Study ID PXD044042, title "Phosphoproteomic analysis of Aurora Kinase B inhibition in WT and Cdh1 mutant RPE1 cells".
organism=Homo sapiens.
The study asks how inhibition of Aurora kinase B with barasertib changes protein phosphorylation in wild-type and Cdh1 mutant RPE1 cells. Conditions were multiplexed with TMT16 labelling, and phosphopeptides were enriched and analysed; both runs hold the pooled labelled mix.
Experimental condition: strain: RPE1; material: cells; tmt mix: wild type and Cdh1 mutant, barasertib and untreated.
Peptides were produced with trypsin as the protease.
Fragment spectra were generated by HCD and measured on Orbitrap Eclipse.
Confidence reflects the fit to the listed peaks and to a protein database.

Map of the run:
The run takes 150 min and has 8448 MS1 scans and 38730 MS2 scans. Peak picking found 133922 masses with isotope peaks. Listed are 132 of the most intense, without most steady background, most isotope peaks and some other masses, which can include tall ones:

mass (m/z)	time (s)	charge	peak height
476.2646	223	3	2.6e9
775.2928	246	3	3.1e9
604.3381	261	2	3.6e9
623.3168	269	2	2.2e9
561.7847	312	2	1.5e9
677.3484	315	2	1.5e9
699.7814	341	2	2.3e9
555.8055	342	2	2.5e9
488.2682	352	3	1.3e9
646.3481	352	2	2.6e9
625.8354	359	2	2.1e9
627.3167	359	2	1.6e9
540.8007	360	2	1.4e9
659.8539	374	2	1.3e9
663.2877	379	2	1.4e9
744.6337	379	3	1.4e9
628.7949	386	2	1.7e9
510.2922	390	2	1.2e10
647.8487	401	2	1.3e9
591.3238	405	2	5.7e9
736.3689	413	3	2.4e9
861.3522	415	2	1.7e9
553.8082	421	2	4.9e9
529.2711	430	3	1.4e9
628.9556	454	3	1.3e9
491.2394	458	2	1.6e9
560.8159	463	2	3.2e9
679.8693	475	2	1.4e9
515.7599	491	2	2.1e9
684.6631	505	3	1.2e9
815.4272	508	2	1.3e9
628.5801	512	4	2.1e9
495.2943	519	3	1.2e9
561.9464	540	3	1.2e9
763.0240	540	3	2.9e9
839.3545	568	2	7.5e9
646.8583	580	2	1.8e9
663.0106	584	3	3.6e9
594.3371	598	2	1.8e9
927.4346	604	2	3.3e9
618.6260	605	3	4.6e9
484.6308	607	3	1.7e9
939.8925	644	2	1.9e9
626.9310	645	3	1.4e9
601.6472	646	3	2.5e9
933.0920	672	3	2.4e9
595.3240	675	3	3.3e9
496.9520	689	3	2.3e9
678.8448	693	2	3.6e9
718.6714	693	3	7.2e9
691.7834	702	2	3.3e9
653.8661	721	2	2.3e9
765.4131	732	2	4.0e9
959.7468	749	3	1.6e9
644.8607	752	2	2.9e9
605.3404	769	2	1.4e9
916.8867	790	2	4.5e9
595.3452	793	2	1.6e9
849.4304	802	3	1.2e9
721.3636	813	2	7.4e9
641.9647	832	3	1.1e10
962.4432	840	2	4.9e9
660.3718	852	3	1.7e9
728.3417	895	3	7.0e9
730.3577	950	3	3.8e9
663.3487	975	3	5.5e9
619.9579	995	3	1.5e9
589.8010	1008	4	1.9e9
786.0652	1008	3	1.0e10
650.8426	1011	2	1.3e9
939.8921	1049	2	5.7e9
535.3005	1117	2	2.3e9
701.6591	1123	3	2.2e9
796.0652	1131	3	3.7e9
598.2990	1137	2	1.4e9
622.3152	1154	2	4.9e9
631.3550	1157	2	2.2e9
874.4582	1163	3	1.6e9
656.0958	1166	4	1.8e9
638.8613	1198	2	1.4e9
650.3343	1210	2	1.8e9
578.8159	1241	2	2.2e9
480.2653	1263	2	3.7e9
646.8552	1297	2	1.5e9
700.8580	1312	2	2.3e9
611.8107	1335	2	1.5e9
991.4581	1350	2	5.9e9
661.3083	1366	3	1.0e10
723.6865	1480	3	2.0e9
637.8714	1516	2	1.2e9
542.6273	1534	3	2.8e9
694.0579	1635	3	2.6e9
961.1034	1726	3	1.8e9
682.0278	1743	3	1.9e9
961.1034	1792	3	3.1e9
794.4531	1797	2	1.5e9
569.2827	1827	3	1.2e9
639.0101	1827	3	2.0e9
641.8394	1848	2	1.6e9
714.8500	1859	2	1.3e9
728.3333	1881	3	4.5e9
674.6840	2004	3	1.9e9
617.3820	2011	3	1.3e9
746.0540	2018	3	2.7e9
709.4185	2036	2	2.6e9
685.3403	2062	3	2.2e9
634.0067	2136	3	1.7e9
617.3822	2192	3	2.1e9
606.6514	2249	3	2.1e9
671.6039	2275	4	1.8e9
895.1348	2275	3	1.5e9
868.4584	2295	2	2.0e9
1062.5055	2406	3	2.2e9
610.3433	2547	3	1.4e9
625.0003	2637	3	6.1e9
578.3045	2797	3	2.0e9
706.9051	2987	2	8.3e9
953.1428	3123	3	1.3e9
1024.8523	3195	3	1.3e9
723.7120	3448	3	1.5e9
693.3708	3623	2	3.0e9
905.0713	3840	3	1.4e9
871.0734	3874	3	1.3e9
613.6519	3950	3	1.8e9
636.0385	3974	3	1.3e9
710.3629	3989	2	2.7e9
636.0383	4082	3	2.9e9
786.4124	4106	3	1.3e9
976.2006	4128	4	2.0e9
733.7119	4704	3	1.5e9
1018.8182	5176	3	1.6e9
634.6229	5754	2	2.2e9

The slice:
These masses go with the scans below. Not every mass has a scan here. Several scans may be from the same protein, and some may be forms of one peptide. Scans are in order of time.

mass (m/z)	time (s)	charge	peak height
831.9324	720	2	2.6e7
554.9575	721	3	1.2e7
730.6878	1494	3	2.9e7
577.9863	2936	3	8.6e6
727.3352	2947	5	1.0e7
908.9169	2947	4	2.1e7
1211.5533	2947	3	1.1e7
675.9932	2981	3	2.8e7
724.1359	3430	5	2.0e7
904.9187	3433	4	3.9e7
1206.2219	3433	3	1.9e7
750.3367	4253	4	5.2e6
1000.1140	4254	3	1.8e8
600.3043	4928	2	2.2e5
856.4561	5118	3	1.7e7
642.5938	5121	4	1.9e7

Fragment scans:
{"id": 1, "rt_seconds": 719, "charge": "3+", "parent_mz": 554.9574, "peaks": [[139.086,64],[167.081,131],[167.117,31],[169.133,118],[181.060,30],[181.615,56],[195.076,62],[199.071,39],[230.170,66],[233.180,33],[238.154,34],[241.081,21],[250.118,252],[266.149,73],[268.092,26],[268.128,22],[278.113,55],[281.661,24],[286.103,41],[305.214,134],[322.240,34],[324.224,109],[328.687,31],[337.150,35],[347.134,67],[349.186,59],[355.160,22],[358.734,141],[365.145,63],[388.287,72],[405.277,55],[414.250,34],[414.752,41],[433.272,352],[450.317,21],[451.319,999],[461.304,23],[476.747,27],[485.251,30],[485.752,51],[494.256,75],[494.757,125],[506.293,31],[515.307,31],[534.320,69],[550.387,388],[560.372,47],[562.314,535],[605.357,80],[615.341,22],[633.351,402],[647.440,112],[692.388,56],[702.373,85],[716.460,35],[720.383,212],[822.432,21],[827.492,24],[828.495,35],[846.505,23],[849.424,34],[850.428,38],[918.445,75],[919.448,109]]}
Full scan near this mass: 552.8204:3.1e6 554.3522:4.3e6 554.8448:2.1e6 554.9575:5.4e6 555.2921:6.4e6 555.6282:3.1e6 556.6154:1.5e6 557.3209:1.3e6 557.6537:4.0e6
Sequence: (tmtpro)-QEASES(ph)PVK(tmtpro) [firm]
Identified fragments:
451.319 y1
550.387 y2
647.440 y3
324.224 y3 2+
433.272 b1
562.314 b2
633.351 b3
720.383 b4
849.424 b5
716.460 y4-H3PO4
358.734 y4-H3PO4 2+
615.341 b3-H2O
702.373 b4-H2O
918.445 b6-H3PO4
405.277 a1
534.320 a2
605.357 a3
692.388 a4
305.214 intact tag

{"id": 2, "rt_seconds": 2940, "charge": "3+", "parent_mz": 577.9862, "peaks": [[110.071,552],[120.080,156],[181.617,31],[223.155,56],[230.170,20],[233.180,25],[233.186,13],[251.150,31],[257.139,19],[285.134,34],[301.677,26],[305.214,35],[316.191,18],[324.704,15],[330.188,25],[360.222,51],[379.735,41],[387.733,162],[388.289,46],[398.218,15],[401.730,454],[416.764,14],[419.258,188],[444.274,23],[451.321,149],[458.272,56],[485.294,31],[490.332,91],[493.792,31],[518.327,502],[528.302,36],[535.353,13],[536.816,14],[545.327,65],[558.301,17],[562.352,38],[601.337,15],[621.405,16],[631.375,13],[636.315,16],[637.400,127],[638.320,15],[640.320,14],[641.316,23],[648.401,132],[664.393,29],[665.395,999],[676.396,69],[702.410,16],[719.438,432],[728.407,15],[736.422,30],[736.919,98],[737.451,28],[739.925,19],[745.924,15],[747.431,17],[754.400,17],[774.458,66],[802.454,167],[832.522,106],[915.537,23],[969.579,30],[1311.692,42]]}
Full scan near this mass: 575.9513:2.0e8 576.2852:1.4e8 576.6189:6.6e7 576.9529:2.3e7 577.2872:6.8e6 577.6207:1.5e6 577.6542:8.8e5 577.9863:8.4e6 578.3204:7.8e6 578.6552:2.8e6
Sequence: (tmtpro)-NVFHIAS(ph)QK(tmtpro) [firm]
Identified fragments:
451.321 y1
419.258 b1
518.327 b2
665.395 b3
802.454 b4
401.730 b4 2+
915.537 b5
458.272 b5 2+
493.792 b6 2+
641.316 b8 2+
562.352 y2-NH3
648.401 y3-H3PO4
324.704 y3-H3PO4 2+
719.438 y4-H3PO4
360.222 y4-H3PO4 2+
832.522 y5-H3PO4
416.764 y5-H3PO4 2+
969.579 y6-H3PO4
485.294 y6-H3PO4 2+
528.302 b7-H3PO4 2+
490.332 a2
637.400 a3
774.458 a4
545.327 precursor-H3PO4 3+
223.155 HI-CO internal
251.150 HI internal
257.139 FH-CO internal
285.134 FH internal
398.218 FHI internal
110.071 H immonium
120.080 F immonium
305.214 intact tag

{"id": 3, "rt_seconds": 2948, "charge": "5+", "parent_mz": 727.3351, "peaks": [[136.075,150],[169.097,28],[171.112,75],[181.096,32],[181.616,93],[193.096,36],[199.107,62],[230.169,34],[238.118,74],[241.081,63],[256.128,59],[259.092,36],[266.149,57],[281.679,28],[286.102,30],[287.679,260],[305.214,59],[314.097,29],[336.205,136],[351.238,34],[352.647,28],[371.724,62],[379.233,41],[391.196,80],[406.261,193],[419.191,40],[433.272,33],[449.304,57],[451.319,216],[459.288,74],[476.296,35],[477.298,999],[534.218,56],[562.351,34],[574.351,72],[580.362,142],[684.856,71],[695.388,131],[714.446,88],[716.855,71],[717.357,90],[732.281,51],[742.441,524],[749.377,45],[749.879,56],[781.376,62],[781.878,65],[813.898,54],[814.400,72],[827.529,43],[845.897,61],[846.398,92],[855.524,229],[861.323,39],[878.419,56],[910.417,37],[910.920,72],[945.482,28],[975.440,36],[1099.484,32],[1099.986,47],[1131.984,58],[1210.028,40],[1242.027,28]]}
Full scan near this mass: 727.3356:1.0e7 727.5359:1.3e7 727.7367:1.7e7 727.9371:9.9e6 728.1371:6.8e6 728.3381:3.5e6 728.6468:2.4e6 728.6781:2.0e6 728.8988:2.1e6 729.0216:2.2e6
Sequence: (tmtpro)-TAPPALPTGYDS(ph)EEEEESRPM(ox)SYDEK(tmtpro) [tentative] or (tmtpro)-TAPPALPTGY(ph)DSEEEEESRPM(ox)SYDEK(tmtpro) [speculative] or (tmtpro)-TAPPALPT(ph)GYDSEEEEESRPM(ox)SYDEK(tmtpro) [speculative]
Positional isomers that this scan does not fully resolve.
Identified fragments (best match):
451.319 y1
580.362 y2
695.388 y3
945.482 y5
716.855 y9 2+
781.376 y10 2+
845.897 y11 2+
910.417 y12 2+
406.261 b1
477.298 b2
574.351 b3
742.441 b5
855.524 b6
562.351 y2-H2O
281.679 y2-H2O 2+
684.856 y9-CH4SO 2+
749.377 y10-CH4SO 2+
813.898 y11-CH4SO 2+
878.419 y12-CH4SO 2+
459.288 b2-H2O
449.304 a2
714.446 a5
827.529 a6
169.097 AP internal
171.112 PT-CO internal
181.096 PT-H2O internal
199.107 PT internal
238.118 PTG-H2O internal
241.081 EE-H2O internal
256.128 PTG internal
259.092 EE internal
266.149 APP internal
379.233 PPAL internal
419.191 PTGY internal
534.218 PTGYD internal
136.075 Y immonium
305.214 intact tag
717.357 y9 2+ isotope
749.879 y10-CH4SO 2+ isotope
781.878 y10 2+ isotope
814.400 y11-CH4SO 2+ isotope
846.398 y11 2+ isotope
910.920 y12 2+ isotope

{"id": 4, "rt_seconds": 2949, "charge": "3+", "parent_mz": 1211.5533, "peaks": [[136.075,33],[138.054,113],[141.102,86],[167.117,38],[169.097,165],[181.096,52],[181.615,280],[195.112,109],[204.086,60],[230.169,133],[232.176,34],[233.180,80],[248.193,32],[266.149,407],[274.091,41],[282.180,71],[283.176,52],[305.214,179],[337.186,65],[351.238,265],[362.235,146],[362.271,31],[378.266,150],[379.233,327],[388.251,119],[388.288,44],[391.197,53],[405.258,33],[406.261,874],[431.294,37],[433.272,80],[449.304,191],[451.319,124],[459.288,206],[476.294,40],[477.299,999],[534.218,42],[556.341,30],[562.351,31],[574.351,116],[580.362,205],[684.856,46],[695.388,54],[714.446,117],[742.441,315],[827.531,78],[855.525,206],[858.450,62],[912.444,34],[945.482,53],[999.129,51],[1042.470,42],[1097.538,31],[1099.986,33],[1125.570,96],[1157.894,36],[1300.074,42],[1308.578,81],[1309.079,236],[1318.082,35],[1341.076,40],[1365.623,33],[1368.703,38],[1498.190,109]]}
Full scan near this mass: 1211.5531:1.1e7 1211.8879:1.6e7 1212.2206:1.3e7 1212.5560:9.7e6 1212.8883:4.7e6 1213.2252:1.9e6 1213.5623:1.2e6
Sequence: (tmtpro)-TAPPALPT(ph)GYDSEEEEESRPM(ox)SYDEK(tmtpro) [speculative] or (tmtpro)-TAPPALPTGYDS(ph)EEEEESRPM(ox)SYDEK(tmtpro) [speculative] or (tmtpro)-TAPPALPTGYDSEEEEES(ph)RPM(ox)SYDEK(tmtpro) [speculative] or (tmtpro)-TAPPALPTGY(ph)DSEEEEESRPM(ox)SYDEK(tmtpro) [speculative]
Positional isomers that this scan does not fully resolve.
Identified fragments (best match):
451.319 y1
580.362 y2
695.388 y3
858.450 y4
945.482 y5
406.261 b1
477.299 b2
574.351 b3
742.441 b5
855.525 b6
562.351 y2-H2O
1125.570 y7-CH4SO
1368.703 y9-CH4SO
459.288 b2-H2O
556.341 b3-H2O
378.266 a1
449.304 a2
714.446 a5
827.531 a6
141.102 AP-CO internal
167.117 PP-CO internal
169.097 AP internal
195.112 PP internal
266.149 APP internal
282.180 PAL internal
337.186 APPA internal
379.233 PPAL internal
136.075 Y immonium
305.214 intact tag

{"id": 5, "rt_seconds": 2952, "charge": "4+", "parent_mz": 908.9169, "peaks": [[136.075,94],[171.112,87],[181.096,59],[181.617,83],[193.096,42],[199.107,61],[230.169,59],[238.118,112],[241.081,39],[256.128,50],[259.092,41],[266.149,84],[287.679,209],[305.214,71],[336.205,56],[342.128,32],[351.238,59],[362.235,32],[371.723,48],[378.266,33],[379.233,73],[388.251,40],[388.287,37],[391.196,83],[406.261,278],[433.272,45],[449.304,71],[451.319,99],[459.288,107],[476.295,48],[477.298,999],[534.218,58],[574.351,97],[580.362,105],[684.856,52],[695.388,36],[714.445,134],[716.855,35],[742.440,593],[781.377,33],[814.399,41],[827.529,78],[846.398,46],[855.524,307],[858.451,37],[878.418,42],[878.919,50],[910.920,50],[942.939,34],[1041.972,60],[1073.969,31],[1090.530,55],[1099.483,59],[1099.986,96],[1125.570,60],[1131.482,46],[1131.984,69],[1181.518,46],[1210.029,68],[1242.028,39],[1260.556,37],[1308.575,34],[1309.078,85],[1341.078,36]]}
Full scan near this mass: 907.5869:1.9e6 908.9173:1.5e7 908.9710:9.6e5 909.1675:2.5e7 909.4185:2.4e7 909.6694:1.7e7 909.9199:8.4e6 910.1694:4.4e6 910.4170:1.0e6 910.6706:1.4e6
Sequence: (tmtpro)-TAPPALPTGYDS(ph)EEEEESRPM(ox)SYDEK(tmtpro) [good]
Identified fragments:
451.319 y1
580.362 y2
695.388 y3
858.451 y4
716.855 y9 2+
781.377 y10 2+
406.261 b1
477.298 b2
574.351 b3
742.440 b5
855.524 b6
1125.570 y7-CH4SO
684.856 y9-CH4SO 2+
1073.969 y15-H3PO4 2+
1131.482 y16-H3PO4 2+
459.288 b2-H2O
378.266 a1
449.304 a2
714.445 a5
827.529 a6
171.112 PT-CO internal
181.096 PT-H2O internal
199.107 PT internal
238.118 PTG-H2O internal
241.081 EE-H2O internal
256.128 PTG internal
259.092 EE internal
266.149 APP internal
379.233 PPAL internal
534.218 PTGYD internal
136.075 Y immonium
305.214 intact tag
1131.984 y16-H3PO4 2+ isotope

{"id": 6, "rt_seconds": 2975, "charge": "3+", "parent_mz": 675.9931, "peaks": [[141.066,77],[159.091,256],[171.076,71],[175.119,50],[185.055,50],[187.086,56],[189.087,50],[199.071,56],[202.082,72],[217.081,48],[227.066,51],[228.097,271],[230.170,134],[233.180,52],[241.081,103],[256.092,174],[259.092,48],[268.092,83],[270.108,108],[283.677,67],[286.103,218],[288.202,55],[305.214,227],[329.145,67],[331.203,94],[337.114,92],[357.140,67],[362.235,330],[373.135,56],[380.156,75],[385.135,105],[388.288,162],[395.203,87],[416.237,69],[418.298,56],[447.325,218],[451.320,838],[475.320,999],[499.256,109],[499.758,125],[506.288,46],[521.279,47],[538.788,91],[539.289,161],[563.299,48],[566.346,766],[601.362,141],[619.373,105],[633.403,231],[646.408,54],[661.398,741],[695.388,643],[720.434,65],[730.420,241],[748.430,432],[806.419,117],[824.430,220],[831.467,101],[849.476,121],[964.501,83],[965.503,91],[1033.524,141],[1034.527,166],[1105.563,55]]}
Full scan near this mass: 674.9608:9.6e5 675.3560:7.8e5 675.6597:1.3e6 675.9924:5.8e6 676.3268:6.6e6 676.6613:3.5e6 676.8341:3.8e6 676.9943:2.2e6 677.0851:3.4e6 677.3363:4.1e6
Sequence: (tmtpro)-GLWSTDS(ph)AEEDK(tmtpro) [firm]
Identified fragments:
451.320 y1
566.346 y2
283.677 y2 2+
695.388 y3
824.430 y4
362.235 b1
475.320 b2
661.398 b3
748.430 b4
849.476 b5
964.501 b6
806.419 y4-H2O
730.420 b4-H2O
831.467 b5-H2O
1033.524 b7-H3PO4
447.325 a2
633.403 a3
720.434 a4
171.076 ST-H2O internal
189.087 ST internal
199.071 TD-H2O internal
217.081 TD internal
241.081 EE-H2O internal
259.092 EE internal
159.091 W immonium
305.214 intact tag
965.503 b6 isotope
1034.527 b7-H3PO4 isotope

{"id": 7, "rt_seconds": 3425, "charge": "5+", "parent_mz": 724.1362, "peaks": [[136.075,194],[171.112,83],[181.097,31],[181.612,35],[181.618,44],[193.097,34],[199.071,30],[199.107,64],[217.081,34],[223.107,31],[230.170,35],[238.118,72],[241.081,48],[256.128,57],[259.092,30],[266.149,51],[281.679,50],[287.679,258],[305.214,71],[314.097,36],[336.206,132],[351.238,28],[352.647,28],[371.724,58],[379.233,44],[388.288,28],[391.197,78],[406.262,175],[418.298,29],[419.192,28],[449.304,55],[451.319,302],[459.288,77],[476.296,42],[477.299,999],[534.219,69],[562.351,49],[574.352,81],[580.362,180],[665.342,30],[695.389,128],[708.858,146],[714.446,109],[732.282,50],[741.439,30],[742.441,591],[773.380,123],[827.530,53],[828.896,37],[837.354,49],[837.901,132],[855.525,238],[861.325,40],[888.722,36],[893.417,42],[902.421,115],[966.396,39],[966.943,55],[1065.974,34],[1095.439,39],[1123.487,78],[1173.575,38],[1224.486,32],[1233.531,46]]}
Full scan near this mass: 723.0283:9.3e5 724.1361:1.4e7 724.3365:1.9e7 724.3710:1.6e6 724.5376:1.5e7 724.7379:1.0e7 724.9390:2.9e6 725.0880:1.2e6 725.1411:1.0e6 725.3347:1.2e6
Relative to scan 5, the neutral mass is about 15.99 Da lighter. Recurring here: that scan's b1, b2, b3, b5, b6, y1, y2 and y3. Moved by the same mass, divided by the ion's charge: that scan's y9 2+ to 708.858, y10 2+ to 773.380.
Sequence: (tmtpro)-TAPPALPTGYDS(ph)EEEEESRPMSYDEK(tmtpro) [good]
Identified fragments:
451.319 y1
580.362 y2
695.389 y3
1173.575 y7
665.342 y8 2+
708.858 y9 2+
773.380 y10 2+
837.901 y11 2+
902.421 y12 2+
966.943 y13 2+
406.262 b1
477.299 b2
574.352 b3
742.441 b5
855.525 b6
562.351 y2-H2O
281.679 y2-H2O 2+
828.896 y11-H2O 2+
893.417 y12-H2O 2+
1065.974 y15-H3PO4 2+
1123.487 y16-H3PO4 2+
1233.531 y18-H3PO4 2+
459.288 b2-H2O
449.304 a2
714.446 a5
827.530 a6
171.112 PT-CO internal
181.097 PT-H2O internal
199.071 ES-H2O internal
199.107 PT internal
217.081 ES internal
238.118 PTG-H2O internal
241.081 EE-H2O internal
256.128 PTG internal
259.092 EE internal
266.149 APP internal
379.233 PPAL internal
419.192 PTGY internal
534.219 PTGYD internal
136.075 Y immonium
305.214 intact tag

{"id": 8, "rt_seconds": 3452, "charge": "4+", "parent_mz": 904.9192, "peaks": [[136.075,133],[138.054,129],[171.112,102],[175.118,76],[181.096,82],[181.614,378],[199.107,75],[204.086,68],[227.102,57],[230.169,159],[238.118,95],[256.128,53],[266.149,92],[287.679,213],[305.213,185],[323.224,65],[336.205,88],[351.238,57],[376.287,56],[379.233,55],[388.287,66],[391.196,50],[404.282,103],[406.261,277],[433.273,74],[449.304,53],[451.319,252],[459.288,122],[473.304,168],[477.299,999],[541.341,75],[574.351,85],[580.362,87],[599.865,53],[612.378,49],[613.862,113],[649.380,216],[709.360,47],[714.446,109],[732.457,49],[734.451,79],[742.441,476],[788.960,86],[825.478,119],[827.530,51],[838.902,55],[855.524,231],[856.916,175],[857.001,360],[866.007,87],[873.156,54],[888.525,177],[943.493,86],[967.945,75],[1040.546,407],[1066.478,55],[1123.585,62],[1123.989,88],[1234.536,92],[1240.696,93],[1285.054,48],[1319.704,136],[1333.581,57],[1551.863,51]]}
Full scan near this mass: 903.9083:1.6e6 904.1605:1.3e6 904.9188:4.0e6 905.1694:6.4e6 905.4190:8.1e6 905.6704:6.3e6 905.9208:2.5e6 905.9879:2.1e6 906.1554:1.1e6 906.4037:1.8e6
Sequence: (tmtpro)-TAPPALPTGYDSEEEEESRPMSY(ph)DEK(tmtpro) [speculative] or (tmtpro)-TAPPALPTGYDS(ph)EEEEESRPMSYDEK(tmtpro) [speculative] or (tmtpro)-TAPPALPT(ph)GYDSEEEEESRPMSYDEK(tmtpro) [speculative] or (tmtpro)-TAPPALPTGY(ph)DSEEEEESRPMSYDEK(tmtpro) [speculative]
Positional isomers that this scan does not fully resolve.
Identified fragments (best match):
451.319 y1
580.362 y2
406.261 b1
477.299 b2
574.351 b3
742.441 b5
855.524 b6
459.288 b2-H2O
449.304 a2
714.446 a5
827.530 a6
238.118 PTG-H2O internal
256.128 PTG internal
266.149 APP internal
379.233 PPAL internal
136.075 Y immonium
305.213 intact tag

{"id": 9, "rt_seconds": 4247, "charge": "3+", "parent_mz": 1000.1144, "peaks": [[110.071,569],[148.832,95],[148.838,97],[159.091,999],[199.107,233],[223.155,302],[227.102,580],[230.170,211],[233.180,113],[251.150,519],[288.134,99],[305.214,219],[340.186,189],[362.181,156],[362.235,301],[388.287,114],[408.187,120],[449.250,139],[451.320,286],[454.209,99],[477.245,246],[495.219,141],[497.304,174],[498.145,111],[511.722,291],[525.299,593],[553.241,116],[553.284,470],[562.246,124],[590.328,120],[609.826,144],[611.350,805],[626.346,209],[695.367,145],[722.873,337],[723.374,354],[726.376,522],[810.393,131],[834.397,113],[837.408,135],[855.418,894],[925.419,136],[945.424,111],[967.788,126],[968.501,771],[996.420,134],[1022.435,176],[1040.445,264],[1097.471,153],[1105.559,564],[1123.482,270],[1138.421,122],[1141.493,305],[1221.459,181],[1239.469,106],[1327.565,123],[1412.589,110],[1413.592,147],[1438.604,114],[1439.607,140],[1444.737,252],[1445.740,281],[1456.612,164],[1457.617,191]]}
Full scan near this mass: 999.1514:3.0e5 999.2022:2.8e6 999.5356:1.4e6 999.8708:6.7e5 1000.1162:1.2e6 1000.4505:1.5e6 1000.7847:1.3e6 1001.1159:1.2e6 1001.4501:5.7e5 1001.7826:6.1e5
Sequence: (tmtpro)-GYTS(ph)DDDTWEPEIHLEDC(cam)K(tmtpro) [firm]
Identified fragments:
451.320 y1
611.350 y2
726.376 y3
855.418 y4
968.501 y5
1105.559 y6
553.284 y6 2+
609.826 y7 2+
1444.737 y9
722.873 y9 2+
362.235 b1
525.299 b2
626.346 b3
1138.421 b7
1239.469 b8
837.408 y4-H2O
695.367 b4-H3PO4
810.393 b5-H3PO4
925.419 b6-H3PO4
1040.445 b7-H3PO4
1141.493 b8-H3PO4
1221.459 b8-H2O
1327.565 b9-H3PO4
1456.612 b10-H3PO4
497.304 a2
199.107 EP-CO internal
223.155 IH-CO internal
227.102 EP internal
251.150 IH internal
288.134 TW internal
340.186 PEI internal
477.245 PEIH internal
495.219 HLED internal
590.328 PEIHL internal
110.071 H immonium
159.091 W immonium
305.214 intact tag
723.374 y9 2+ isotope
1445.740 y9 isotope
1457.617 b10-H3PO4 isotope

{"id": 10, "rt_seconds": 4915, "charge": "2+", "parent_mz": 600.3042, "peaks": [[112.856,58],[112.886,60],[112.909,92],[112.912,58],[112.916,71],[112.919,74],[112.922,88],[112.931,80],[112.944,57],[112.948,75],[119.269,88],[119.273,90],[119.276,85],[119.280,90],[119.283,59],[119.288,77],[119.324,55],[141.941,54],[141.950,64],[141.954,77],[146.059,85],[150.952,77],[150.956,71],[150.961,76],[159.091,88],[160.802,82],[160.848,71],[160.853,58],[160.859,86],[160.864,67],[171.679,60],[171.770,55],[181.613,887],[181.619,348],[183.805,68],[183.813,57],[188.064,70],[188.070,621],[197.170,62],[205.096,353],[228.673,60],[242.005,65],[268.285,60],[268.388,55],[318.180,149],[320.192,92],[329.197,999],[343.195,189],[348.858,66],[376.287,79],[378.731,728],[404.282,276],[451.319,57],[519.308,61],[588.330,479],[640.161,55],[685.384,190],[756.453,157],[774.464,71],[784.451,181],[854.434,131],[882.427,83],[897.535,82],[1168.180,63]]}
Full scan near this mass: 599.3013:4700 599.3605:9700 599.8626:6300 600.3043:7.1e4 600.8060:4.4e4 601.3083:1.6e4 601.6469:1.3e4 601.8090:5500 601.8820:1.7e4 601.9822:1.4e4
Sequence: (tmtpro)-VDS(ph)PVLW [firm]
Identified fragments:
205.096 y1
318.180 y2
404.282 b1
519.308 b2
882.427 b5
588.330 b3-H3PO4
685.384 b4-H3PO4
784.451 b5-H3PO4
897.535 b6-H3PO4
376.287 a1
854.434 a5
159.091 W immonium

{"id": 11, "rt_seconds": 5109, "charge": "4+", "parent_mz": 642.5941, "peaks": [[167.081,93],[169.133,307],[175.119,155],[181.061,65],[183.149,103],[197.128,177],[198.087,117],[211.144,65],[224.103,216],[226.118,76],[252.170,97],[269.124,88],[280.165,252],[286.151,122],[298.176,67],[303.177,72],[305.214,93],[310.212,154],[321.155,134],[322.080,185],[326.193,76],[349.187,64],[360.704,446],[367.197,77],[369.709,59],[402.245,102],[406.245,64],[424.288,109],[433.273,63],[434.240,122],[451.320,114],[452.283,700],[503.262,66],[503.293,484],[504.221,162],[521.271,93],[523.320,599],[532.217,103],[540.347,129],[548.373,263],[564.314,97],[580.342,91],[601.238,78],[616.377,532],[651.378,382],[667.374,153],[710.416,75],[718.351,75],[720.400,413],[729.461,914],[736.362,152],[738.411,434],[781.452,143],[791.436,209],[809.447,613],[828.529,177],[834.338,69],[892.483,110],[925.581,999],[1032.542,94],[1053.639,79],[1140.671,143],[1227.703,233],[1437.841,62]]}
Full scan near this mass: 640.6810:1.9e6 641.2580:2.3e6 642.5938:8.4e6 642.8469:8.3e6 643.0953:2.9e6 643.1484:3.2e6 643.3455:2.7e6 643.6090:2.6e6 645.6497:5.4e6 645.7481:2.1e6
Sequence: (tmtpro)-FAQSAPGS(ph)PLSSQPVLITVQR [firm]
Identified fragments:
175.119 y1
303.177 y2
402.245 y3
503.293 y4
616.377 y5
729.461 y6
828.529 y7
925.581 y8
1053.639 y9
1140.671 y10
1227.703 y11
1437.841 y13
452.283 b1
523.320 b2
651.378 b3
738.411 b4
809.447 b5
286.151 y2-NH3
710.416 y13-H2O 2+
720.400 b4-H2O
791.436 b5-H2O
1032.542 b8-H3PO4
424.288 a1
781.452 a5
169.133 PV-CO internal
183.149 PL-CO internal
197.128 PV internal
211.144 PL internal
226.118 QP internal
280.165 PLS-H2O internal
298.176 PLS internal
310.212 PVL internal
322.080 PGS(ph) internal
532.217 PGS(ph)PL internal
305.214 intact tag

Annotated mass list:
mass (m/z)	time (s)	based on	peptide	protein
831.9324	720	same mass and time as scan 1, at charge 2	(tmtpro)-QEASES(ph)PVK(tmtpro)	FOXK2
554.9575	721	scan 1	(tmtpro)-QEASES(ph)PVK(tmtpro)	FOXK2
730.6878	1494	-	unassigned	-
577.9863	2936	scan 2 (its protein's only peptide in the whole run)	(tmtpro)-NVFHIAS(ph)QK(tmtpro)	RBIS (rests on one peptide)
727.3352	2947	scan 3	(tmtpro)-TAPPALPTGYDS(ph)EEEEESRPM(ox)SYDEK(tmtpro) (site uncertain)	BRD2
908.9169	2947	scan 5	(tmtpro)-TAPPALPTGYDS(ph)EEEEESRPM(ox)SYDEK(tmtpro)	BRD2
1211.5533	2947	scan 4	(tmtpro)-TAPPALPT(ph)GYDSEEEEESRPM(ox)SYDEK(tmtpro) (site uncertain)	BRD2
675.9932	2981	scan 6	(tmtpro)-GLWSTDS(ph)AEEDK(tmtpro)	MPHOSPH8
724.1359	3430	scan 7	(tmtpro)-TAPPALPTGYDS(ph)EEEEESRPMSYDEK(tmtpro)	BRD2
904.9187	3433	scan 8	(tmtpro)-TAPPALPTGYDSEEEEESRPMSY(ph)DEK(tmtpro) (only a guess)	BRD2, if the peptide is right
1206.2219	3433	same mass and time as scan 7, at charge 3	(tmtpro)-TAPPALPTGYDS(ph)EEEEESRPMSYDEK(tmtpro)	BRD2
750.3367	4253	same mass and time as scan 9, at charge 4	(tmtpro)-GYTS(ph)DDDTWEPEIHLEDC(cam)K(tmtpro)	MPHOSPH8
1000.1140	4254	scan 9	(tmtpro)-GYTS(ph)DDDTWEPEIHLEDC(cam)K(tmtpro)	MPHOSPH8
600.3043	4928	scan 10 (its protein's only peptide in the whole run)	(tmtpro)-VDS(ph)PVLW	OSBPL6 (rests on one peptide)
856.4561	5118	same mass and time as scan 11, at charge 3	(tmtpro)-FAQSAPGS(ph)PLSSQPVLITVQR	FOXK2
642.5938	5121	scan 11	(tmtpro)-FAQSAPGS(ph)PLSSQPVLITVQR	FOXK2

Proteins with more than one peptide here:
- Scans 1 and 11: 2 peptides of Forkhead box protein K2 (FOXK2, Q01167). These scans cover residues 165-173 and 421-441 of its 660 residues.
- Scans 6 and 9: 2 peptides of M-phase phosphoprotein 8 (MPHOSPH8, Q99549). These scans cover residues 82-100 and 397-408 of its 860 residues.